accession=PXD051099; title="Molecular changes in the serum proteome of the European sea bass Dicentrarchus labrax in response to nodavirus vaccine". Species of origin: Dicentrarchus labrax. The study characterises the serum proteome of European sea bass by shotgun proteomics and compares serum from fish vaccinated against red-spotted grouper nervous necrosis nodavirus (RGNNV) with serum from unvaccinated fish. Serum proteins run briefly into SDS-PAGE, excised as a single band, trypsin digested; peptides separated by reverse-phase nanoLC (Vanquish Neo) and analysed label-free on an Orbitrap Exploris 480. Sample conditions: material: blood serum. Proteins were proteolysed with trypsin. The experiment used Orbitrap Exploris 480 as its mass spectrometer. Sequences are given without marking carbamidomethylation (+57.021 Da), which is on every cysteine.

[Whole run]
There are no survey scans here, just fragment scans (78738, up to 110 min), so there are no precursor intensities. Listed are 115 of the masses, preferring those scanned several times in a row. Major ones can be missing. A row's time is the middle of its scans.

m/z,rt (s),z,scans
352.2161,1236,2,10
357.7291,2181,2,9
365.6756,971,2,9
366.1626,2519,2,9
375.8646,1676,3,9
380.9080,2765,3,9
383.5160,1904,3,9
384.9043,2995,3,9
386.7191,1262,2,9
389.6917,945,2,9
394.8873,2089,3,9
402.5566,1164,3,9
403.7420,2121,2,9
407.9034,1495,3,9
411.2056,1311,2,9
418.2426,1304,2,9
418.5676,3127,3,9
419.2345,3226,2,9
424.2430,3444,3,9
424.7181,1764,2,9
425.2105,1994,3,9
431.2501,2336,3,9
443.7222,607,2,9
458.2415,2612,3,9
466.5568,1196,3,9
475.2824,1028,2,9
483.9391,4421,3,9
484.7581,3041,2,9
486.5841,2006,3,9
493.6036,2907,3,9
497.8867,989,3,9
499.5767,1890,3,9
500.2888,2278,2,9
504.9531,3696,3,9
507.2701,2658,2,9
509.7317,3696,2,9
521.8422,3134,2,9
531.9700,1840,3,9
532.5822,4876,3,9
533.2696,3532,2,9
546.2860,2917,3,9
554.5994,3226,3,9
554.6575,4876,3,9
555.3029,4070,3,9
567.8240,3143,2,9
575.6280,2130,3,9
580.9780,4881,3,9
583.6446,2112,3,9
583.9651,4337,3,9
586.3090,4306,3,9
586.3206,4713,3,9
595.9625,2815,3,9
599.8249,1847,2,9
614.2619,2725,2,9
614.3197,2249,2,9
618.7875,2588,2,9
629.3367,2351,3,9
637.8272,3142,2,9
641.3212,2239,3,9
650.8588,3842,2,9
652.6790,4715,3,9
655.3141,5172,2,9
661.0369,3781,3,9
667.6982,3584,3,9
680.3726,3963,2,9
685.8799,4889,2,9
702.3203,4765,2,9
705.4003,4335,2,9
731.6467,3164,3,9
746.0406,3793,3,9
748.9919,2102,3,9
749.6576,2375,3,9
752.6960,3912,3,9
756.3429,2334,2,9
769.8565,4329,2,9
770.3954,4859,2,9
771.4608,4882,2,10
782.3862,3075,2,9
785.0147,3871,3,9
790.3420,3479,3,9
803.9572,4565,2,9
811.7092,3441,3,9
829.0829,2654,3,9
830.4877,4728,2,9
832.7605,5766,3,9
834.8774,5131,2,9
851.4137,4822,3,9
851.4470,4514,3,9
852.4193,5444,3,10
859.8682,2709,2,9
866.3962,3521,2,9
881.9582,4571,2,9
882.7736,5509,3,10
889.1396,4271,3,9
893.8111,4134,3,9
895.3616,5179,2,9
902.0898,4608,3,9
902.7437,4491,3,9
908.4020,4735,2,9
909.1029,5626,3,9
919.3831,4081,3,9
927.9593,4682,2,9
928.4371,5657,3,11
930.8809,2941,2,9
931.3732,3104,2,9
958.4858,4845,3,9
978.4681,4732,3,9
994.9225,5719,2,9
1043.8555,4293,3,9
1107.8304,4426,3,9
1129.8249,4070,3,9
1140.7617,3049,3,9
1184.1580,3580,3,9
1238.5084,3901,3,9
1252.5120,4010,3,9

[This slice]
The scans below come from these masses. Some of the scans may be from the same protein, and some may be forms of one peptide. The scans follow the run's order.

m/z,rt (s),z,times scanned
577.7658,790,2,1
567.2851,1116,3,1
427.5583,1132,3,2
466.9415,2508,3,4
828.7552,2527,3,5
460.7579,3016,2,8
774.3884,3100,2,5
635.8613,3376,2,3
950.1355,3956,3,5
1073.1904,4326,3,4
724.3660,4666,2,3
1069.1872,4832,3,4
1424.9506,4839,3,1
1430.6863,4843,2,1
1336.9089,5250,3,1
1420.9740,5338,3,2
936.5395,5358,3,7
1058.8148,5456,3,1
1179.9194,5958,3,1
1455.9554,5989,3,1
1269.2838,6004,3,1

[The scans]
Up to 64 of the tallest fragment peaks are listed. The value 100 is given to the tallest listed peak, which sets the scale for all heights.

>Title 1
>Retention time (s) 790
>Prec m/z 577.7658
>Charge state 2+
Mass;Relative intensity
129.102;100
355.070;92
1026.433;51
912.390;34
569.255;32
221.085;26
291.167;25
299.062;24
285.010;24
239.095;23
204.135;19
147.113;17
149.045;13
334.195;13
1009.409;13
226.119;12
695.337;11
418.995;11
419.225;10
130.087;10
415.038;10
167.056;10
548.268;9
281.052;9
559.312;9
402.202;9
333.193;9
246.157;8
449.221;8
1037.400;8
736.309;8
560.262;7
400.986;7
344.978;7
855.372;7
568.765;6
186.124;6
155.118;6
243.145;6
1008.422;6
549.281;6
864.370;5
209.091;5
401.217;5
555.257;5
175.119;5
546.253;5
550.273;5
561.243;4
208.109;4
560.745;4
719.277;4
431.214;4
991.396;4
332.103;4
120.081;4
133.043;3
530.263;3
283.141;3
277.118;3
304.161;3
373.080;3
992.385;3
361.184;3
Assigned peaks: 147.11 [y1], 204.14 [y2], 291.17 [y3], 419.23 [y4], 548.27 [y5], 695.34 [y6], 855.37 [y7], 912.39 [y8], 1026.43 [y9], 243.15 [b2], 736.31 [b6], 864.37 [b7], 1008.42 [b9], 129.10 [y1-H2O], 130.09 [y1-NH3], 186.12 [y2-H2O], 401.22 [y4-H2O], 402.20 [y4-NH3], 530.26 [y5-H2O], 1009.41 [y9-NH3], 226.12 [b2-NH3], 283.14 [b3-NH3], 719.28 [b6-NH3], 991.40 [b9-NH3], 568.77 [parent-H2O++], 569.26 [parent-NH3++], 332.10 [internal NGC], 120.08 [immonium F], 133.04 [immonium C(cam)]
Putative IDs:
1. KNGCFEQSGK: 99%
Source protein: a variant or close relative of Alpha-2-macroglobulin (LOC127362165, A0A8P4G730)

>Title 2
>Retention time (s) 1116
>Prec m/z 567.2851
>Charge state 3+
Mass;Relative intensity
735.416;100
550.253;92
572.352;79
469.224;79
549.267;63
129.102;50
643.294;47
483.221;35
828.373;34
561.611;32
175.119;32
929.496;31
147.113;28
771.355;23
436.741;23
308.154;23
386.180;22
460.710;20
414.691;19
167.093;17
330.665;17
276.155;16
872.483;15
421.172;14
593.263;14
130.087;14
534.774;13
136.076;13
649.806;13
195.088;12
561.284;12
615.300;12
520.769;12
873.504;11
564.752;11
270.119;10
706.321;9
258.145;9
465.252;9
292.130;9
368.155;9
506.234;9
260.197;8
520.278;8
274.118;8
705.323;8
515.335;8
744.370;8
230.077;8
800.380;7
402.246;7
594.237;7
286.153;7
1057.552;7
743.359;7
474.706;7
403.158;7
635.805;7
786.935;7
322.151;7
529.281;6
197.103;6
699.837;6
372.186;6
Assigned peaks: 175.12 [y1], 402.25 [y3], 515.34 [y4], 572.35 [y5], 735.42 [y6], 872.48 [y7], 436.74 [y7++], 929.50 [y8], 465.25 [y8++], 1057.55 [y9], 529.28 [y9++], 506.23 [b4], 643.29 [b5], 322.15 [b5++], 771.36 [b6], 386.18 [b6++], 828.37 [b7], 414.69 [b7++], 483.22 [b8++], 564.75 [b9++], 593.26 [b10++], 649.81 [b11++], 286.15 [y2-NH3], 520.77 [y9-NH3++], 197.10 [b2-NH3], 474.71 [b8-NH3++], 615.30 [a5], 743.36 [a6], 800.38 [a7], 561.28 [parent-H2O+++], 561.61 [parent-NH3+++], 167.09 [internal GH-CO], 195.09 [internal GH], 136.08 [immonium Y]
Putative IDs:
1. GREYHQGHYGLVQR: 99%
Source protein: a variant or close relative of Alpha-2-macroglobulin (LOC127362165, A0A8P4G730)

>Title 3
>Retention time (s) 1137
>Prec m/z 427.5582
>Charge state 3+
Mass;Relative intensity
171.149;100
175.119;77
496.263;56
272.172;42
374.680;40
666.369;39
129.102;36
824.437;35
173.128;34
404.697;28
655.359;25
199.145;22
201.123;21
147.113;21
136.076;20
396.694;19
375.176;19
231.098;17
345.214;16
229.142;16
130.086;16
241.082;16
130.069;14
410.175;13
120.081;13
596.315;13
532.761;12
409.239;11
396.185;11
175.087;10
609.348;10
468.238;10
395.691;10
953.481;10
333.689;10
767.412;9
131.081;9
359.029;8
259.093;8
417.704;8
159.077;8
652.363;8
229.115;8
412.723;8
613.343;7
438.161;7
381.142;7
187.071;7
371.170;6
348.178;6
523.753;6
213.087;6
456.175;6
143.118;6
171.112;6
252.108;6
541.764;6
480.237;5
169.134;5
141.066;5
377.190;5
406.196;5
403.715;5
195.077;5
Assigned peaks: 175.12 [y1], 272.17 [y2], 496.26 [y4], 609.35 [y5], 666.37 [y6], 333.69 [y6++], 767.41 [y7], 824.44 [y8], 412.72 [y8++], 953.48 [y9], 541.76 [y10++], 199.15 [b2], 403.72 [y8-H2O++], 468.24 [y9-H2O++], 532.76 [y10-H2O++], 171.15 [a2], 131.08 [internal GT-CO], 141.07 [internal GT-H2O], 143.12 [internal GI-CO], 159.08 [internal GT], 171.11 [internal GI], 173.13 [internal IS-CO], 187.07 [internal EG], 201.12 [internal IS], 231.10 [internal EE-CO], 241.08 [internal EE-H2O], 259.09 [internal EE]
Putative IDs:
1. VVEEGTGISHPR: 99%
Source protein: a variant or close relative of Alpha-2-macroglobulin (LOC127362165, A0A8P4G730)

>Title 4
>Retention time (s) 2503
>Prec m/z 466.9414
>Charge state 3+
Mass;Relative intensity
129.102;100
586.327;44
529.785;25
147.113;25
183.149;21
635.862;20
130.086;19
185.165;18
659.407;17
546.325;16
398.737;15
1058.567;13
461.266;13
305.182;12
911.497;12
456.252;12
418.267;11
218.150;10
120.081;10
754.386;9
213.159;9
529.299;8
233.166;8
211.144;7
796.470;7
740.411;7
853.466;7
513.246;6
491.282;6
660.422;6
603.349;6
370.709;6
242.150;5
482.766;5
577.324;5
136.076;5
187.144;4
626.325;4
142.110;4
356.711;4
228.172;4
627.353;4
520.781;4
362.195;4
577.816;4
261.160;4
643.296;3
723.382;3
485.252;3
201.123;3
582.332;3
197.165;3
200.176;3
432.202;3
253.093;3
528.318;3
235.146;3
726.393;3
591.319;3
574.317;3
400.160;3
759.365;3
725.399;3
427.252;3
Assigned peaks: 147.11 [y1], 218.15 [y2], 305.18 [y3], 418.27 [y4], 546.33 [y5], 659.41 [y6], 796.47 [y7], 398.74 [y7++], 911.50 [y8], 456.25 [y8++], 1058.57 [y9], 529.79 [y9++], 586.33 [y10++], 635.86 [y11++], 228.17 [b2], 603.35 [b5], 740.41 [b6], 370.71 [b6++], 427.25 [b7++], 491.28 [b8++], 129.10 [y1-H2O], 130.09 [y1-NH3], 201.12 [y2-NH3], 528.32 [y5-H2O], 529.30 [y5-NH3], 520.78 [y9-H2O++], 577.32 [y10-H2O++], 577.82 [y10-NH3++], 627.35 [y11-NH3++], 211.14 [b2-NH3], 723.38 [b6-NH3], 362.20 [b6-NH3++], 482.77 [b8-NH3++], 582.33 [b10-H2O++], 200.18 [a2], 461.27 [parent-NH3+++], 185.17 [internal VL-CO], 213.16 [internal VL], 233.17 [internal LF-CO], 242.15 [internal LQ], 253.09 [internal DH], 261.16 [internal LF], 400.16 [internal FDH], 513.25 [internal LFDH], 120.08 [immonium F]
Putative IDs:
1. KVLFDHLQLSAK: 99%
Source protein: a variant or close relative of Alpha-2-macroglobulin (LOC127362165, A0A8P4G730)

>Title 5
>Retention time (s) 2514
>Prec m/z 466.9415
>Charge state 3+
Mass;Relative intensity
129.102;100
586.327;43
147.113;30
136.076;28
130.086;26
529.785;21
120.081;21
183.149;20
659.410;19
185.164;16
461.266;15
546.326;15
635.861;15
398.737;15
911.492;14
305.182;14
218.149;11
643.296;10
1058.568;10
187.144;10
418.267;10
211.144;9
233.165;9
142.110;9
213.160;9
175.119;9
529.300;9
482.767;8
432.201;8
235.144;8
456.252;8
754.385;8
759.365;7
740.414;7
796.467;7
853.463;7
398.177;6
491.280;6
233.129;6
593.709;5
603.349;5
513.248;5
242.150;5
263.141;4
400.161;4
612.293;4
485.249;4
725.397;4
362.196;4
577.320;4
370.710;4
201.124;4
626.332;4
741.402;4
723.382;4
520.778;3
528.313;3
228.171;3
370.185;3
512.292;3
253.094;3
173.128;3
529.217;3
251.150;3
Same precursor as scan 4 and at about the same time. Recurring here: scan 4's y7, y7++, y8, y8++, y9, y9++, y10++ and y11++.
Assigned peaks: 147.11 [y1], 218.15 [y2], 305.18 [y3], 418.27 [y4], 546.33 [y5], 659.41 [y6], 796.47 [y7], 398.74 [y7++], 911.49 [y8], 456.25 [y8++], 1058.57 [y9], 529.79 [y9++], 586.33 [y10++], 635.86 [y11++], 228.17 [b2], 603.35 [b5], 740.41 [b6], 370.71 [b6++], 491.28 [b8++], 129.10 [y1-H2O], 130.09 [y1-NH3], 201.12 [y2-NH3], 528.31 [y5-H2O], 529.30 [y5-NH3], 520.78 [y9-H2O++], 577.32 [y10-H2O++], 211.14 [b2-NH3], 723.38 [b6-NH3], 362.20 [b6-NH3++], 482.77 [b8-NH3++], 461.27 [parent-NH3+++], 185.16 [internal VL-CO], 213.16 [internal VL], 242.15 [internal LQ], 251.15 [internal HL], 253.09 [internal DH], 400.16 [internal FDH], 513.25 [internal LFDH], 120.08 [immonium F]
Putative IDs:
1. KVLFDHLQLSAK: 99%
Source protein: a variant or close relative of Alpha-2-macroglobulin (LOC127362165, A0A8P4G730)

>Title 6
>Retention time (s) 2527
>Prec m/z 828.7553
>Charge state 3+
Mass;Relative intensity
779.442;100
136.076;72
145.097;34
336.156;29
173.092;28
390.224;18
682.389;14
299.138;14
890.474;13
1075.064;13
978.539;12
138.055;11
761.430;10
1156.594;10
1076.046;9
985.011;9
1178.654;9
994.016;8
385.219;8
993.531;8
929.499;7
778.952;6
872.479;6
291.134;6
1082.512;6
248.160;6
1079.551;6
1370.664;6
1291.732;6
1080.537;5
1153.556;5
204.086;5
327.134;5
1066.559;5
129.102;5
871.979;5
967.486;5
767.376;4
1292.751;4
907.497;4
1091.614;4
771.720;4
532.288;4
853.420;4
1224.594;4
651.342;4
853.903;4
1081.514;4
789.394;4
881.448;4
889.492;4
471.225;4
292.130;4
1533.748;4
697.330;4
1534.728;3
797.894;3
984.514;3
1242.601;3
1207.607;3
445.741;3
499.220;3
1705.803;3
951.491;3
Assigned peaks: 248.16 [y2], 385.22 [y3], 682.39 [y6], 779.44 [y7], 390.22 [y7++], 907.50 [y8], 978.54 [y9], 1091.61 [y10], 1178.65 [y11], 1291.73 [y12], 778.95 [y14++], 871.98 [y16++], 929.50 [y17++], 993.53 [y18++], 1075.06 [y19++], 1156.59 [y20++], 173.09 [b2], 336.16 [b3], 499.22 [b4], 697.33 [b12++], 789.39 [b14++], 1705.80 [b15], 853.42 [b15++], 129.10 [y1-H2O], 761.43 [y7-H2O], 889.49 [y8-H2O], 890.47 [y8-NH3], 445.74 [y8-NH3++], 984.51 [y18-H2O++], 985.01 [y18-NH3++], 1066.56 [y19-NH3++], 145.10 [a2], 471.23 [a4], 292.13 [internal YQ], 299.14 [internal YY-CO], 327.13 [internal YY], 532.29 [internal PPSLH], 136.08 [immonium Y], 872.48 [y16++ isotope]
Putative IDs:
1. TAYYQDADHKLSLAQPPSLHTK: 99%
Source protein: a variant or close relative of Alpha-2-macroglobulin (LOC127362165, A0A8P4G730)

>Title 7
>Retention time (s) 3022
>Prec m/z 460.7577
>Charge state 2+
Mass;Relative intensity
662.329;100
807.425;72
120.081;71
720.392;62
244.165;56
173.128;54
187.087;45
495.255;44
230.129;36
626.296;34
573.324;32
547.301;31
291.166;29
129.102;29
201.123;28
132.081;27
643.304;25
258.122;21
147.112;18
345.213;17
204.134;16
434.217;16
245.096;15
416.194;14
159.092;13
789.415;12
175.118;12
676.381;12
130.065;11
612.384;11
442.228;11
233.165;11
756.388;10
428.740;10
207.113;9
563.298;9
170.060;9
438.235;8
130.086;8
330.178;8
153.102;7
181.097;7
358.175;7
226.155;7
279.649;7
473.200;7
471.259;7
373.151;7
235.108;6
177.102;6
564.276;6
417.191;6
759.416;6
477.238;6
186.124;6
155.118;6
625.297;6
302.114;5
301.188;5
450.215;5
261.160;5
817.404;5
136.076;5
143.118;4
Assigned peaks: 147.11 [y1], 244.17 [y2], 345.21 [y3], 573.32 [y5], 720.39 [y6], 807.43 [y7], 201.12 [b2], 129.10 [y1-H2O], 130.09 [y1-NH3], 226.16 [y2-H2O], 442.23 [y4-H2O], 789.42 [y7-H2O], 330.18 [b3-H2O], 756.39 [b7-H2O], 173.13 [a2], 120.08 [immonium F]
Putative IDs:
1. LSFIDTPK: 95%
Source protein: a variant or close relative of Alpha-2-macroglobulin (LOC127362165, A0A8P4G730)
Probable co-eluting peptide: GDKGDLGLMGFSGK/3 at m/z 461.23, with 204.13 [y2], 291.17 [y3], 358.18 [b4], 438.24 [y4], 473.20 [b5], 495.26 [y5], 626.30 [y6], 643.30 [b7]

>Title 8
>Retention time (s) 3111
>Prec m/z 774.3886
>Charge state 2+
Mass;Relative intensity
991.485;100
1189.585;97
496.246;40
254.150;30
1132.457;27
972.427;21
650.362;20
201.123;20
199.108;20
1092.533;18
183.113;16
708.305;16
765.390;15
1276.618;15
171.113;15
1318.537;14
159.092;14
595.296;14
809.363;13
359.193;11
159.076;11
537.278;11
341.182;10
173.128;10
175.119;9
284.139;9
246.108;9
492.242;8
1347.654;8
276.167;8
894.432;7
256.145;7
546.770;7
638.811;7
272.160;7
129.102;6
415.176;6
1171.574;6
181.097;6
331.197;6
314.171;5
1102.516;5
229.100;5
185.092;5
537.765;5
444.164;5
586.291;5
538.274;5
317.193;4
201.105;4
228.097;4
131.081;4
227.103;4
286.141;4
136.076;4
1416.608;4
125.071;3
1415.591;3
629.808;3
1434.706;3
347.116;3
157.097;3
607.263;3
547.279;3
Assigned peaks: 175.12 [y1], 317.19 [y3], 537.28 [y5], 650.36 [y6], 765.39 [y7], 894.43 [y8], 991.49 [y9], 496.25 [y9++], 1092.53 [y10], 546.77 [y10++], 1189.59 [y11], 595.30 [y11++], 1276.62 [y12], 638.81 [y12++], 1347.65 [y13], 201.12 [b2], 272.16 [b3], 359.19 [b4], 537.77 [y10-H2O++], 1171.57 [y11-H2O], 586.29 [y11-H2O++], 629.81 [y12-H2O++], 183.11 [b2-H2O], 254.15 [b3-H2O], 341.18 [b4-H2O], 173.13 [a2], 331.20 [a4], 131.08 [internal SA-CO], 157.10 [internal SP-CO], 159.08 [internal SA], 171.11 [internal LG], 181.10 [internal PT-H2O], 185.09 [internal SP], 199.11 [internal PT], 227.10 [internal PE], 228.10 [internal SAS-H2O], 246.11 [internal SAS], 286.14 [internal SPT], 136.08 [immonium Y]
Putative IDs:
1. LSASPTPEDLGYAAR: 99%
Source protein: a variant or close relative of Alpha-2-macroglobulin (LOC127362165, A0A8P4G730)
Probable co-eluting peptide: MPWCYTTDSETR/2 at m/z 773.82, with 229.10 [b2], 276.17 [y2], 492.24 [y4], 809.36 [y7], 972.43 [y8], 1132.46 [y9], 1318.54 [y10], 1415.59 [y11]

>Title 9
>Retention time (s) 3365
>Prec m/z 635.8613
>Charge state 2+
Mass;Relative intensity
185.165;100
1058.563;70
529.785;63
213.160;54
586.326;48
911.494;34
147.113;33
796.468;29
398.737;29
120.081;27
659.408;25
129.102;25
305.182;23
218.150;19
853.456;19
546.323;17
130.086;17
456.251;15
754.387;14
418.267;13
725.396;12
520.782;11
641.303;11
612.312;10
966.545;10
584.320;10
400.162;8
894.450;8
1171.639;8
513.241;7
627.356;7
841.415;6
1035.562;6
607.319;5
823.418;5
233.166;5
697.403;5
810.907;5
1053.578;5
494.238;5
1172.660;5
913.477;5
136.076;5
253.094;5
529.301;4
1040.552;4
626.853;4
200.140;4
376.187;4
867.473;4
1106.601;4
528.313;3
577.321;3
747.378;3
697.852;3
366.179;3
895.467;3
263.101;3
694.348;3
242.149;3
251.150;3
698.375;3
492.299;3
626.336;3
Compared with scan 4, this peptide measures about 128.09 Da lighter. The peaks in common include scan 4's y6, y7, y7++, y8, y8++, y9, y9++ and y10++. Shifted by that mass: that scan's b6 to 612.31 (b5 here).
Assigned peaks: 147.11 [y1], 218.15 [y2], 305.18 [y3], 418.27 [y4], 546.32 [y5], 659.41 [y6], 796.47 [y7], 398.74 [y7++], 911.49 [y8], 456.25 [y8++], 1058.56 [y9], 529.79 [y9++], 1171.64 [y10], 586.33 [y10++], 213.16 [b2], 612.31 [b5], 725.40 [b6], 853.46 [b7], 966.55 [b8], 1053.58 [b9], 129.10 [y1-H2O], 130.09 [y1-NH3], 200.14 [y2-H2O], 528.31 [y5-H2O], 529.30 [y5-NH3], 1040.55 [y9-H2O], 520.78 [y9-H2O++], 577.32 [y10-H2O++], 1035.56 [b9-H2O], 1106.60 [b10-H2O], 185.17 [a2], 584.32 [a5], 697.40 [a6], 626.85 [parent-H2O++], 242.15 [internal LQ], 251.15 [internal HL], 253.09 [internal DH], 263.10 [internal FD], 366.18 [internal DHL], 376.19 [internal LFD], 400.16 [internal FDH], 494.24 [internal DHLQ], 513.24 [internal LFDH], 120.08 [immonium F]
Putative IDs:
1. VLFDHLQLSAK: 99%
Source protein: a variant or close relative of Alpha-2-macroglobulin (LOC127362165, A0A8P4G730)

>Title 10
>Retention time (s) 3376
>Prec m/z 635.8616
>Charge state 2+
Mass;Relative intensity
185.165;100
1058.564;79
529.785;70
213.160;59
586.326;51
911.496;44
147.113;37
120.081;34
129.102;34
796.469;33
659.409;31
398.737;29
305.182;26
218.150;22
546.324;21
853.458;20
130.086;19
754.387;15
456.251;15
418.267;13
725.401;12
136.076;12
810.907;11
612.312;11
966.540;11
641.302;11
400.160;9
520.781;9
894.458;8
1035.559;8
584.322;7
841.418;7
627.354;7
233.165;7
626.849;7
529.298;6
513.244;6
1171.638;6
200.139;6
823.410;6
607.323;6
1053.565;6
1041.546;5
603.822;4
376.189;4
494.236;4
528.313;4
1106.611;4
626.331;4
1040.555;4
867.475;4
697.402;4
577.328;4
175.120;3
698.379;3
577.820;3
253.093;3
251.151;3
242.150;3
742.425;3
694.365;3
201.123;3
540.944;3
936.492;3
Same precursor as scan 9 and at about the same time. Recurring here: scan 9's y7, y7++, y8, y8++, y9, y9++, y10 and y10++.
Assigned peaks: 147.11 [y1], 218.15 [y2], 305.18 [y3], 418.27 [y4], 546.32 [y5], 659.41 [y6], 796.47 [y7], 398.74 [y7++], 911.50 [y8], 456.25 [y8++], 1058.56 [y9], 529.79 [y9++], 1171.64 [y10], 586.33 [y10++], 213.16 [b2], 612.31 [b5], 725.40 [b6], 853.46 [b7], 966.54 [b8], 1053.57 [b9], 129.10 [y1-H2O], 130.09 [y1-NH3], 200.14 [y2-H2O], 201.12 [y2-NH3], 528.31 [y5-H2O], 529.30 [y5-NH3], 1040.56 [y9-H2O], 1041.55 [y9-NH3], 520.78 [y9-H2O++], 577.33 [y10-H2O++], 577.82 [y10-NH3++], 1035.56 [b9-H2O], 185.17 [a2], 584.32 [a5], 697.40 [a6], 627.35 [parent-NH3++], 242.15 [internal LQ], 251.15 [internal HL], 253.09 [internal DH], 376.19 [internal LFD], 400.16 [internal FDH], 494.24 [internal DHLQ], 513.24 [internal LFDH], 120.08 [immonium F]
Putative IDs:
1. VLFDHLQLSAK: 99%
Source protein: a variant or close relative of Alpha-2-macroglobulin (LOC127362165, A0A8P4G730)

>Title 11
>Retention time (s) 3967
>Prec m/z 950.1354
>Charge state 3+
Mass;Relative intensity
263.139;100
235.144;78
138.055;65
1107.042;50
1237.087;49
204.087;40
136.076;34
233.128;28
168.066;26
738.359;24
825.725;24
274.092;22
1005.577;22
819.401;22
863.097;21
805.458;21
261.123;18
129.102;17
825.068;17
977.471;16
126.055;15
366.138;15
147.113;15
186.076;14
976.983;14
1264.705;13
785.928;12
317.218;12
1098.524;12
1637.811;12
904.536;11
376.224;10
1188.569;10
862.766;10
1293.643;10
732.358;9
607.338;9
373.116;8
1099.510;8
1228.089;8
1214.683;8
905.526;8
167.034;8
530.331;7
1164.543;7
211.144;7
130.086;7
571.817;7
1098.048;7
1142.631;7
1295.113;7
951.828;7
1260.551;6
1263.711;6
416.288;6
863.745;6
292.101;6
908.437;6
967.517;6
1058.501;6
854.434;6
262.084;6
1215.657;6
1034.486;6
Assigned peaks: 147.11 [y1], 317.22 [y3], 416.29 [y4], 530.33 [y5], 805.46 [y7], 904.54 [y8], 1005.58 [y9], 1142.63 [y10], 571.82 [y10++], 607.34 [y11++], 908.44 [y16++], 976.98 [y17++], 1058.50 [y18++], 1107.04 [y19++], 1188.57 [y20++], 1237.09 [y21++], 825.07 [y21+++], 1293.64 [y22++], 862.77 [y22+++], 263.14 [b2], 376.22 [b3], 1295.11 [b22++], 129.10 [y1-H2O], 130.09 [y1-NH3], 1098.05 [y19-H2O++], 1098.52 [y19-NH3++], 1228.09 [y21-H2O++], 235.14 [a2], 211.14 [internal LP], 233.13 [internal PY-CO], 261.12 [internal PY], 136.08 [immonium Y], 863.10 [y22+++ isotope]
Putative IDs:
1. YVLPYPYHDEKDDAHTVFQNVGLK: 99%
Source protein: a variant or close relative of Alpha-2-macroglobulin (LOC127362165, A0A8P4G730)

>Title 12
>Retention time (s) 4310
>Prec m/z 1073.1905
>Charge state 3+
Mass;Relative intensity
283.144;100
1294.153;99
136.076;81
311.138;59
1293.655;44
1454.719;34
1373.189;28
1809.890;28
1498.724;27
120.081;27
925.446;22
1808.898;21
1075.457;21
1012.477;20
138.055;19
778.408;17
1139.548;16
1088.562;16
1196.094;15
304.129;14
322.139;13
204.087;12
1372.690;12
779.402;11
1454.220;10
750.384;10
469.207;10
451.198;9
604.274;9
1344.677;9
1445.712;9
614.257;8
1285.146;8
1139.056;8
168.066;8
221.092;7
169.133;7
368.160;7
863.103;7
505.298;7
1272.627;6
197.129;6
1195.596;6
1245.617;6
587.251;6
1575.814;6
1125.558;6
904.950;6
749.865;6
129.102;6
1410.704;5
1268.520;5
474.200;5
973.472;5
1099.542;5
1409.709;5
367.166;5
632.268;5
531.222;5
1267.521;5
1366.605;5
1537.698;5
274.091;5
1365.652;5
Assigned peaks: 505.30 [y4], 925.45 [y7], 1012.48 [y8], 1125.56 [y9], 1498.72 [y12], 749.87 [y12++], 1808.90 [y16], 904.95 [y16++], 1139.06 [y20++], 1293.66 [y23++], 1372.69 [y25++], 1454.22 [y26++], 311.14 [b2], 474.20 [b3], 531.22 [b4], 632.27 [b5], 1272.63 [b11], 973.47 [b18++], 1195.60 [b22++], 129.10 [y1-H2O], 1285.15 [y23-NH3++], 1445.71 [y26-NH3++], 614.26 [b5-H2O], 283.14 [a2], 604.27 [a5], 169.13 [internal PV-CO], 197.13 [internal PV], 221.09 [internal YG], 304.13 [internal YGT-H2O], 322.14 [internal YGT], 368.16 [internal FYG], 469.21 [internal FYGT], 120.08 [immonium F], 136.08 [immonium Y], 1139.55 [y20++ isotope], 1196.09 [b22++ isotope], 1294.15 [y23++ isotope], 1373.19 [y25++ isotope], 1454.72 [y26++ isotope], 1809.89 [y16 isotope]
Putative IDs:
1. YFYGTPVITTEHPGGVPEFISPCYKETK: 99%
Source protein: a variant or close relative of Alpha-2-macroglobulin (LOC127362165, A0A8P4G730)

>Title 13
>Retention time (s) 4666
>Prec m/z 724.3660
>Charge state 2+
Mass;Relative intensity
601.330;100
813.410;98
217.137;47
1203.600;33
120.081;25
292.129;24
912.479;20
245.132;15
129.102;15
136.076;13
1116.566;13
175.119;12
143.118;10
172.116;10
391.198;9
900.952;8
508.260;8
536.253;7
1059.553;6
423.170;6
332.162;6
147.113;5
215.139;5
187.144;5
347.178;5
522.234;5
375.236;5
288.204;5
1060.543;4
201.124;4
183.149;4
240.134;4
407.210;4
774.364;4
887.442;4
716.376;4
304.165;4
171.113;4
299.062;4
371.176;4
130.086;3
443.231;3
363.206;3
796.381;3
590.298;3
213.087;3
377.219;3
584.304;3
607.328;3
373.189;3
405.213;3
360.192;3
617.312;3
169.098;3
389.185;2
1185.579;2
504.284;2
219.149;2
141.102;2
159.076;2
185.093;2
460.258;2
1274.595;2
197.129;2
Assigned peaks: 175.12 [y1], 288.20 [y2], 375.24 [y3], 504.28 [y4], 601.33 [y5], 813.41 [y7], 407.21 [y7++], 912.48 [y8], 1059.55 [y9], 1116.57 [y10], 1203.60 [y11], 245.13 [b2], 332.16 [b3], 389.19 [b4], 536.25 [b5], 584.30 [y5-NH3], 796.38 [y7-NH3], 1185.58 [y11-H2O], 371.18 [b4-H2O], 617.31 [b6-H2O], 217.14 [a2], 304.17 [a3], 508.26 [a5], 185.09 [internal PD-CO], 197.13 [internal VP], 201.12 [internal LS], 213.09 [internal PD], 292.13 [internal SGF], 391.20 [internal SGFV], 405.21 [internal LSGF], 120.08 [immonium F]
Putative IDs:
1. MLSGFVPDPESLR: 99%
Source protein: a variant or close relative of Alpha-2-macroglobulin (LOC127362165, A0A8P4G730)

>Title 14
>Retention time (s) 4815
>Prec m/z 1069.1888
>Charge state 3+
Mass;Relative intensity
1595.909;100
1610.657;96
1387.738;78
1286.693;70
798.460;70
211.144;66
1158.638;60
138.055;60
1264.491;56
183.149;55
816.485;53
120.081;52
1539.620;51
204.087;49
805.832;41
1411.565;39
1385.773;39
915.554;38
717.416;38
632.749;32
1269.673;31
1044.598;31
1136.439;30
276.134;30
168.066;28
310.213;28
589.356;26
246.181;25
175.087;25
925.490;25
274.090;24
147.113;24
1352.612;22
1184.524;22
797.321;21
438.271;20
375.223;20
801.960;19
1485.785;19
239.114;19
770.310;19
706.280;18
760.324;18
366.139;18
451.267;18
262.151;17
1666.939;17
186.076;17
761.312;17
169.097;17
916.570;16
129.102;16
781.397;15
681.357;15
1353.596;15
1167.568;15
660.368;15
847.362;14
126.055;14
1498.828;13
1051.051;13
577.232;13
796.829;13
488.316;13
Assigned peaks: 147.11 [y1], 246.18 [y2], 375.22 [y3], 488.32 [y4], 589.36 [y5], 717.42 [y6], 816.49 [y7], 915.55 [y8], 1044.60 [y9], 1158.64 [y10], 1286.69 [y11], 1385.77 [y12], 1498.83 [y13], 1595.91 [y14], 798.46 [y14++], 1666.94 [y15], 760.32 [b7], 847.36 [b8], 1136.44 [b10], 1264.49 [b11], 632.75 [b11++], 1411.57 [b12], 706.28 [b12++], 1539.62 [b13], 770.31 [b13++], 1610.66 [b14], 805.83 [b14++], 129.10 [y1-H2O], 1269.67 [y11-NH3], 761.31 [b13-H2O++], 796.83 [b14-H2O++], 797.32 [b14-NH3++], 169.10 [internal AP], 183.15 [internal PL-CO], 211.14 [internal PL], 276.13 [internal QF], 310.21 [internal PLV], 438.27 [internal PLVQ], 681.36 [internal PLVQNE], 120.08 [immonium F]
Putative IDs:
1. TSSEAFHSCEQFQAPLVQNEVVQTLEVK: 99%
Source protein: a variant or close relative of Alpha-2-macroglobulin (LOC127362165, A0A8P4G730)

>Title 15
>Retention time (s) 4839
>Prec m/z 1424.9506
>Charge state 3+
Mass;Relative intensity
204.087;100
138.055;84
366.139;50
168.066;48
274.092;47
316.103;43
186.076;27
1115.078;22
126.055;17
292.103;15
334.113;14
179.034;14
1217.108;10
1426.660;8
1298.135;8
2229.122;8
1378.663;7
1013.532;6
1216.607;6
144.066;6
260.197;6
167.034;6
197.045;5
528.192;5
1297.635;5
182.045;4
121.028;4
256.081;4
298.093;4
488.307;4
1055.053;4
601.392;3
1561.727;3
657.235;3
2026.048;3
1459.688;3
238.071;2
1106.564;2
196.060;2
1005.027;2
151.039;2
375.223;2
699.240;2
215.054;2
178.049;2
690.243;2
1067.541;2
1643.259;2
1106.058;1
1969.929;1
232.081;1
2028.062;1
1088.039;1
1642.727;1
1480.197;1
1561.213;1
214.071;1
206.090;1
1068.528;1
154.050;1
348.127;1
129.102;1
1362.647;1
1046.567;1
Assigned peaks: 260.20 [y2], 375.22 [y3], 488.31 [y4], 601.39 [y5], 129.10 [y1-H2O], 138.06 [HexNAc fragment], 144.07 [HexNAc fragment], 168.07 [HexNAc-2H2O], 186.08 [HexNAc-H2O], 204.09 [HexNAc], 274.09 [NeuAc-H2O], 292.10 [NeuAc], 366.14 [HexHexNAc], 528.19 [Hex2HexNAc], 657.24 [HexHexNAcNeuAc], 1013.53 [Y0++], 1115.08 [Y1++], 1216.61 [Y2++], 1297.64 [Y3++], 1378.66 [Y4++], 1459.69 [Y5++], 2026.05 [Y0], 2229.12 [Y1], 1217.11 [Y2++ isotope], 1298.14 [Y3++ isotope]
Putative IDs:
1. SLYSGKEN(HexNAc5Hex4NeuAc2)TTNMVILDIK selected as M+1: 90%
Source protein: a variant or close relative of Alpha-2-macroglobulin (LOC127362165, A0A8P4G730)

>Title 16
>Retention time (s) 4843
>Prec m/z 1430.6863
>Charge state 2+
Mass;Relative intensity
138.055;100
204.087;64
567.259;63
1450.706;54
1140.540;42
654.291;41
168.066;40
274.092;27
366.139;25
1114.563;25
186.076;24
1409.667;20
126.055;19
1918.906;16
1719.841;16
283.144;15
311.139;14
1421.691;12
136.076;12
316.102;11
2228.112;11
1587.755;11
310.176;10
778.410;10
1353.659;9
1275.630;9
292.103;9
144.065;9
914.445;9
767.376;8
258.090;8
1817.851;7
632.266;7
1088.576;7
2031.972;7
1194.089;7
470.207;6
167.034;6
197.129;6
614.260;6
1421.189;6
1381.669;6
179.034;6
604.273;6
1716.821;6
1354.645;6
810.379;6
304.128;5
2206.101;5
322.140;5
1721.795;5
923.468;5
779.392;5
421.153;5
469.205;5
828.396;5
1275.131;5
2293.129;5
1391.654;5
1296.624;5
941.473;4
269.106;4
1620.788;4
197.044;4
Assigned peaks: 310.18 [y2], 470.21 [y3], 567.26 [y4], 654.29 [y5], 767.38 [y6], 914.45 [y7], 1140.54 [y9], 1296.62 [y11], 1353.66 [y12], 1450.71 [y13], 1587.76 [y14], 1716.82 [y15], 1817.85 [y16], 1918.91 [y17], 2031.97 [y18], 2228.11 [y20], 1114.56 [y20++], 1275.13 [y23++], 311.14 [b2], 632.27 [b5], 828.40 [b7], 941.47 [b8], 1409.67 [b12], 1620.79 [b15], 1719.84 [b16], 2206.10 [b20], 2293.13 [b21], 614.26 [b5-H2O], 810.38 [b7-H2O], 923.47 [b8-H2O], 1391.65 [b12-H2O], 283.14 [a2], 604.27 [a5], 1421.19 [parent-H2O++], 1421.69 [parent-NH3++], 197.13 [internal PV], 258.09 [internal PC], 304.13 [internal YGT-H2O], 322.14 [internal YGT], 421.15 [internal PCY], 469.21 [internal FYGT], 136.08 [immonium Y], 1275.63 [y23++ isotope]
Putative IDs:
1. YFYGTPVITTEHPGGVPEFISPCYK selected as M+1: 99%
Source protein: a variant or close relative of Alpha-2-macroglobulin (LOC127362165, A0A8P4G730)

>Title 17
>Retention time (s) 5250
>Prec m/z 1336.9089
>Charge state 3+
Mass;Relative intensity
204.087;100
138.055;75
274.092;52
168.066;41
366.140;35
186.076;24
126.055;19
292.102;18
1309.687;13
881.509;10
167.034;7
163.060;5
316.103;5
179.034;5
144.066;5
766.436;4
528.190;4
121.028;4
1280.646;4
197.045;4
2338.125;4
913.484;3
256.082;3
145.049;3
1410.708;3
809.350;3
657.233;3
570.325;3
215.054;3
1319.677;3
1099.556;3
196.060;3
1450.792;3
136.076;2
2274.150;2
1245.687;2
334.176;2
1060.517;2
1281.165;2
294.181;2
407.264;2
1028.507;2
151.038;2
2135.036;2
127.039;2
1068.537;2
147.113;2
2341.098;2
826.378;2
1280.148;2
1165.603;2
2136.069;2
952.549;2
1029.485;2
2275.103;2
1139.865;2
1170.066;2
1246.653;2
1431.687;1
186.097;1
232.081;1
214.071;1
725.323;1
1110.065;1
Assigned peaks: 147.11 [y1], 294.18 [y2], 407.26 [y3], 570.33 [y4], 913.48 [y7], 1028.51 [y8], 1099.56 [y9], 1309.69 [y11], 334.18 [b3], 725.32 [b6], 826.38 [b7], 1245.69 [y11-CH4SO], 809.35 [b7-NH3], 138.06 [HexNAc fragment], 144.07 [HexNAc fragment], 168.07 [HexNAc-2H2O], 186.08 [HexNAc-H2O], 204.09 [HexNAc], 274.09 [NeuAc-H2O], 292.10 [NeuAc], 366.14 [HexHexNAc], 528.19 [Hex2HexNAc], 657.23 [HexHexNAcNeuAc], 2135.04 [Y0], 2338.13 [Y1], 136.08 [immonium Y]
Putative IDs:
1. AVYYN(HexNAc3Hex6NeuAc1)NTPIADM(ox)PVYLFK selected as M+1: 90%
Source protein: a variant or close relative of Alpha-2-macroglobulin (LOC127362165, A0A8P4G730)

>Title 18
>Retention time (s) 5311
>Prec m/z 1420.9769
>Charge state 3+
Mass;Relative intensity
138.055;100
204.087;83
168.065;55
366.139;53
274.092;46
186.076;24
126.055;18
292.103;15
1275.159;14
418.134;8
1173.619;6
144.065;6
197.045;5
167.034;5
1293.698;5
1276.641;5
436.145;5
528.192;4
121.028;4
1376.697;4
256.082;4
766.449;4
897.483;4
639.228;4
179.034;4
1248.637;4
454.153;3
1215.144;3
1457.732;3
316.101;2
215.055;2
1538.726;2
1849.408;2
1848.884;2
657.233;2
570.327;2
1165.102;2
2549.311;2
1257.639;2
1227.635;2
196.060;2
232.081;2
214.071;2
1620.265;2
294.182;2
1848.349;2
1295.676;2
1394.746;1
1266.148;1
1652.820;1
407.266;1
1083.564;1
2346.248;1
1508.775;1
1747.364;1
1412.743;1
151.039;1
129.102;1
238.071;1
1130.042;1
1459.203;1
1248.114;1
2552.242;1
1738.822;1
Assigned peaks: 294.18 [y2], 407.27 [y3], 570.33 [y4], 766.45 [y6], 897.48 [y7], 1083.56 [y9], 1293.70 [y11], 1394.75 [y12], 1508.78 [y13], 129.10 [y1-H2O], 1276.64 [y11-NH3], 138.06 [HexNAc fragment], 144.07 [HexNAc fragment], 168.07 [HexNAc-2H2O], 186.08 [HexNAc-H2O], 204.09 [HexNAc], 274.09 [NeuAc-H2O], 292.10 [NeuAc], 366.14 [HexHexNAc], 528.19 [Hex2HexNAc], 657.23 [HexHexNAcNeuAc], 1173.62 [Y0++], 1275.16 [Y1++], 1376.70 [Y2++], 1457.73 [Y3++], 1538.73 [Y4++], 2346.25 [Y0], 2549.31 [Y1]
Putative IDs:
1. VKAVYYN(HexNAc4Hex5NeuAc1)NTPIADMPVYLFK selected as M+1: 90%
Source protein: a variant or close relative of Alpha-2-macroglobulin (LOC127362165, A0A8P4G730)

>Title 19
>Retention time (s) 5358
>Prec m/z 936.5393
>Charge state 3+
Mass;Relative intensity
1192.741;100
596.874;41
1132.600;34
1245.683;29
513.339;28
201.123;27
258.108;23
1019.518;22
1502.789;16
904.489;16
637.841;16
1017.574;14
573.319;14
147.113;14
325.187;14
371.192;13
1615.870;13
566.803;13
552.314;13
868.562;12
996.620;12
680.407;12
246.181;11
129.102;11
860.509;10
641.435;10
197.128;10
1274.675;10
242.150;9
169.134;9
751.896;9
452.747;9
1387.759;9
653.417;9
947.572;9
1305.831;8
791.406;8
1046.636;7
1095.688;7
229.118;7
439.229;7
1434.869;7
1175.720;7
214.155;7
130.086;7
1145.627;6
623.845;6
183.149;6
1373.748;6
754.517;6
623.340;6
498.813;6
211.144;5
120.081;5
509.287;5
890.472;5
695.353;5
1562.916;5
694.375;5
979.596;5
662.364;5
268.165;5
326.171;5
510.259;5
Assigned peaks: 147.11 [y1], 246.18 [y2], 513.34 [y5], 641.44 [y6], 754.52 [y7], 868.56 [y8], 996.62 [y9], 498.81 [y9++], 1095.69 [y10], 1192.74 [y11], 596.87 [y11++], 1305.83 [y12], 653.42 [y12++], 1434.87 [y13], 1562.92 [y14], 229.12 [b2], 326.17 [b3], 890.47 [b8], 1019.52 [b9], 510.26 [b9++], 1132.60 [b10], 566.80 [b10++], 1245.68 [b11], 623.34 [b11++], 1373.75 [b12], 1502.79 [b13], 751.90 [b13++], 1615.87 [b14], 129.10 [y1-H2O], 130.09 [y1-NH3], 979.60 [y9-NH3], 1175.72 [y11-NH3], 201.12 [a2], 169.13 [internal PV-CO], 183.15 [internal IP-CO], 197.13 [internal PV], 211.14 [internal IP], 214.16 [internal IQ-CO], 242.15 [internal IQ], 258.11 [internal QE], 268.17 [internal PAV], 325.19 [internal PIN], 371.19 [internal IQE], 439.23 [internal PVQN], 552.31 [internal PVQNL], 662.36 [internal PINHSL], 680.41 [internal PVQNLK], 623.85 [b11++ isotope]
Putative IDs:
1. DIPINHSLELIQELPVQNLKPAVVK: 99%
Source protein: a variant or close relative of Alpha-2-macroglobulin (LOC127362165, A0A8P4G730)

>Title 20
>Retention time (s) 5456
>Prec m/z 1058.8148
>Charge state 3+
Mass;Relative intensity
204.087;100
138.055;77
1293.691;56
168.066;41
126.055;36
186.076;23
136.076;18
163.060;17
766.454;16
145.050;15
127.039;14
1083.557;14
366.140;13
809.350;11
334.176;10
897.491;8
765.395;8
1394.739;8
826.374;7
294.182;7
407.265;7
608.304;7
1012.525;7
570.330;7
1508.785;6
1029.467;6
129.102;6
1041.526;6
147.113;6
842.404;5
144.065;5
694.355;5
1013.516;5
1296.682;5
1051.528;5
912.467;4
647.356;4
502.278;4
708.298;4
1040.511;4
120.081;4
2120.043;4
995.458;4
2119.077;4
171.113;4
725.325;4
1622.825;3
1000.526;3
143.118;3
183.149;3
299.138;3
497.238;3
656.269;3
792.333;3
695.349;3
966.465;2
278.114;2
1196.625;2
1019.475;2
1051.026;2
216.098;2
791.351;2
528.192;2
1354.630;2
Assigned peaks: 147.11 [y1], 294.18 [y2], 407.27 [y3], 570.33 [y4], 766.45 [y6], 897.49 [y7], 1012.53 [y8], 1083.56 [y9], 1293.69 [y11], 647.36 [y11++], 1394.74 [y12], 1508.79 [y13], 1622.83 [y14], 171.11 [b2], 334.18 [b3], 497.24 [b4], 725.33 [b6], 826.37 [b7], 129.10 [y1-H2O], 966.47 [y16-NH3++], 708.30 [b6-NH3], 809.35 [b7-NH3], 143.12 [a2], 138.06 [HexNAc fragment], 144.07 [HexNAc fragment], 168.07 [HexNAc-2H2O], 186.08 [HexNAc-H2O], 204.09 [HexNAc], 366.14 [HexHexNAc], 528.19 [Hex2HexNAc], 842.40 [Y2+++], 2119.08 [Y0], 216.10 [internal NT], 278.11 [internal YN], 120.08 [immonium F], 136.08 [immonium Y]
Putative IDs:
1. AVYYN(HexNAc2Hex4)NTPIADMPVYLFK selected as M+1: 90%
Source protein: a variant or close relative of Alpha-2-macroglobulin (LOC127362165, A0A8P4G730)

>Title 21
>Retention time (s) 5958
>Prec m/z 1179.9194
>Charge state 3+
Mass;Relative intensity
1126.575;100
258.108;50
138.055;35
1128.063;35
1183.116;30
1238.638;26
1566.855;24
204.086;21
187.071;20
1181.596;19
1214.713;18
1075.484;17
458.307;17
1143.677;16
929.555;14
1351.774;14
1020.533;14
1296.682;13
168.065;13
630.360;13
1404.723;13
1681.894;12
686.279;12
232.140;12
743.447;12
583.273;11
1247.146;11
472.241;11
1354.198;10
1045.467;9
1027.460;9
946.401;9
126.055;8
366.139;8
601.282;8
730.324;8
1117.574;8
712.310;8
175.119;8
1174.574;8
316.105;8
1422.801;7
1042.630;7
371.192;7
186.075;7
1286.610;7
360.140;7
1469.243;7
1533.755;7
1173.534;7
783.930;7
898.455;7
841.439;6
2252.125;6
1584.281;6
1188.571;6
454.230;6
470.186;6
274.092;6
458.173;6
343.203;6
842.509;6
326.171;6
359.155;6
Assigned peaks: 175.12 [y1], 232.14 [y2], 458.31 [y4], 630.36 [y6], 743.45 [y7], 842.51 [y8], 929.56 [y9], 1042.63 [y10], 1143.68 [y11], 1214.71 [y12], 1351.77 [y13], 1422.80 [y14], 1566.86 [y16], 783.93 [y16++], 1681.89 [y17], 841.44 [y17++], 1020.53 [y20++], 2252.13 [y22], 1126.58 [y22++], 1183.12 [y23++], 1247.15 [y24++], 1296.68 [y25++], 1354.20 [y26++], 1404.72 [y27++], 1469.24 [y28++], 1533.76 [y29++], 1584.28 [y30++], 187.07 [b2], 258.11 [b3], 371.19 [b4], 472.24 [b5], 601.28 [b6], 730.32 [b7], 946.40 [b9], 1045.47 [b10], 1173.53 [b11], 1286.61 [b12], 1117.57 [y22-H2O++], 1238.64 [y24-NH3++], 454.23 [b5-H2O], 583.27 [b6-H2O], 712.31 [b7-H2O], 1027.46 [b10-H2O], 326.17 [internal LPD], 360.14 [internal TEE], 458.17 [internal PDNM], 686.28 [internal PDNMID]
Putative IDs:
1. GEALTEETDVQLPDNMIDGSAHATLSVLGDILGR: 99%
Source protein: a variant or close relative of Alpha-2-macroglobulin (LOC127362165, A0A8P4G730)

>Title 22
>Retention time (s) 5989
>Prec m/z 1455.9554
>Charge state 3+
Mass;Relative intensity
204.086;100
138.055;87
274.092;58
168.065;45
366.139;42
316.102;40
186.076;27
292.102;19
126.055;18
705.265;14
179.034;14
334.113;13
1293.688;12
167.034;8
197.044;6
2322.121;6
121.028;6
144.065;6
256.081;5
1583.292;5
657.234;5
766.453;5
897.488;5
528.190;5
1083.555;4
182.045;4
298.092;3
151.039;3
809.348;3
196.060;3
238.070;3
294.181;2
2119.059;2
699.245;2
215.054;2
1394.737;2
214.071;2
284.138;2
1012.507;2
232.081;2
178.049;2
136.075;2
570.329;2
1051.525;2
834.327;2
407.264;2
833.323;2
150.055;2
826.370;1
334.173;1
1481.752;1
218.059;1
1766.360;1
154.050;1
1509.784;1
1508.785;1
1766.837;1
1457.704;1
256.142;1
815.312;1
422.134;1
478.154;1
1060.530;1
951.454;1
Assigned peaks: 294.18 [y2], 407.26 [y3], 570.33 [y4], 766.45 [y6], 897.49 [y7], 1012.51 [y8], 1083.56 [y9], 1293.69 [y11], 1394.74 [y12], 1508.79 [y13], 334.17 [b3], 826.37 [b7], 809.35 [b7-NH3], 138.06 [HexNAc fragment], 144.07 [HexNAc fragment], 168.07 [HexNAc-2H2O], 186.08 [HexNAc-H2O], 204.09 [HexNAc], 274.09 [NeuAc-H2O], 292.10 [NeuAc], 366.14 [HexHexNAc], 528.19 [Hex2HexNAc], 657.23 [HexHexNAcNeuAc], 2119.06 [Y0], 2322.12 [Y1], 136.08 [immonium Y], 1509.78 [y13 isotope]
Putative IDs:
1. AVYYN(HexNAc5Hex4NeuAc2)NTPIADMPVYLFK selected as M+1: 90%
Source protein: a variant or close relative of Alpha-2-macroglobulin (LOC127362165, A0A8P4G730)

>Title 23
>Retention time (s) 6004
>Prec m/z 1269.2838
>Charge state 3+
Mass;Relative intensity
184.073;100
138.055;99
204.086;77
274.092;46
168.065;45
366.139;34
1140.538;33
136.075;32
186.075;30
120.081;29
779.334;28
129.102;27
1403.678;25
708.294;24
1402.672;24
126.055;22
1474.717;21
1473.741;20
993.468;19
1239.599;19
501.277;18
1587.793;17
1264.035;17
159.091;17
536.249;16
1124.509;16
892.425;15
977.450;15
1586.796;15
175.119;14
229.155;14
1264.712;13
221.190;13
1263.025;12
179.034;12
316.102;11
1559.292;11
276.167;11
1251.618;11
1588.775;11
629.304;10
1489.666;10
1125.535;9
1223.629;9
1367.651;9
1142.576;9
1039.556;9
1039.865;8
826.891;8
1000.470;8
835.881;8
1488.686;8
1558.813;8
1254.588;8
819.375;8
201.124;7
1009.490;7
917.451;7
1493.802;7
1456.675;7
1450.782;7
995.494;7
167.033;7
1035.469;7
Assigned peaks: 175.12 [y1], 276.17 [y2], 536.25 [y4], 708.29 [y6], 779.33 [y7], 892.43 [y8], 993.47 [y9], 1140.54 [y10], 1239.60 [y11], 1402.67 [y12], 1586.80 [y14], 201.12 [b2], 1367.65 [b12], 1456.68 [y13-NH3], 1035.47 [b9-NH3], 120.08 [immonium F], 136.08 [immonium Y], 1403.68 [y12 isotope], 1587.79 [y14 isotope]
Putative IDs:
1. SLSCLKESFSDLSNTYTTALLAYVFTLAGDMETR selected as M+1: 85%
Source protein: a variant or close relative of Alpha-2-macroglobulin (LOC127362165, A0A8P4G730)

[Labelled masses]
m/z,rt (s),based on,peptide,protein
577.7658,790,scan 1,KNGCFEQSGK,a variant or close relative of Alpha-2-macroglobulin (A0A8P4G730)
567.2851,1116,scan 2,GREYHQGHYGLVQR,a variant or close relative of Alpha-2-macroglobulin (A0A8P4G730)
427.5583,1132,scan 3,VVEEGTGISHPR,a variant or close relative of Alpha-2-macroglobulin (A0A8P4G730)
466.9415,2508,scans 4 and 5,KVLFDHLQLSAK,a variant or close relative of Alpha-2-macroglobulin (A0A8P4G730)
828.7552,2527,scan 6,TAYYQDADHKLSLAQPPSLHTK,a variant or close relative of Alpha-2-macroglobulin (A0A8P4G730)
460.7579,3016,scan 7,LSFIDTPK,a variant or close relative of Alpha-2-macroglobulin (A0A8P4G730)
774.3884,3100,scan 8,LSASPTPEDLGYAAR,a variant or close relative of Alpha-2-macroglobulin (A0A8P4G730)
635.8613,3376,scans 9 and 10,VLFDHLQLSAK,a variant or close relative of Alpha-2-macroglobulin (A0A8P4G730)
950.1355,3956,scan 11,YVLPYPYHDEKDDAHTVFQNVGLK,a variant or close relative of Alpha-2-macroglobulin (A0A8P4G730)
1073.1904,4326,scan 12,YFYGTPVITTEHPGGVPEFISPCYKETK,a variant or close relative of Alpha-2-macroglobulin (A0A8P4G730)
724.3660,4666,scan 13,MLSGFVPDPESLR,a variant or close relative of Alpha-2-macroglobulin (A0A8P4G730)
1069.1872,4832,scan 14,TSSEAFHSCEQFQAPLVQNEVVQTLEVK,a variant or close relative of Alpha-2-macroglobulin (A0A8P4G730)
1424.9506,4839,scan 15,SLYSGKEN(HexNAc5Hex4NeuAc2)TTNMVILDIK selected as M+1,a variant or close relative of Alpha-2-macroglobulin (A0A8P4G730)
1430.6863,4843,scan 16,YFYGTPVITTEHPGGVPEFISPCYK selected as M+1,a variant or close relative of Alpha-2-macroglobulin (A0A8P4G730)
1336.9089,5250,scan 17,AVYYN(HexNAc3Hex6NeuAc1)NTPIADM(ox)PVYLFK selected as M+1,a variant or close relative of Alpha-2-macroglobulin (A0A8P4G730)
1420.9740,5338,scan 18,VKAVYYN(HexNAc4Hex5NeuAc1)NTPIADMPVYLFK selected as M+1,a variant or close relative of Alpha-2-macroglobulin (A0A8P4G730)
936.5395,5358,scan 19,DIPINHSLELIQELPVQNLKPAVVK,a variant or close relative of Alpha-2-macroglobulin (A0A8P4G730)
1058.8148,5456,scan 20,AVYYN(HexNAc2Hex4)NTPIADMPVYLFK selected as M+1,a variant or close relative of Alpha-2-macroglobulin (A0A8P4G730)
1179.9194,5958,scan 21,GEALTEETDVQLPDNMIDGSAHATLSVLGDILGR,a variant or close relative of Alpha-2-macroglobulin (A0A8P4G730)
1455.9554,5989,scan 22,AVYYN(HexNAc5Hex4NeuAc2)NTPIADMPVYLFK selected as M+1,a variant or close relative of Alpha-2-macroglobulin (A0A8P4G730)
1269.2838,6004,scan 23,SLSCLKESFSDLSNTYTTALLAYVFTLAGDMETR selected as M+1,a variant or close relative of Alpha-2-macroglobulin (A0A8P4G730)

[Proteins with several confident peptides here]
- Scans 1, 2, 3, 4, 5, 6, 7, 8, 9, 10, 11, 12, 13, 14, 15, 16, 17, 18, 19, 20, 21, 22 and 23: 19 peptides of Alpha-2-macroglobulin (LOC127362165, A0A8P4G730) or of its close relatives.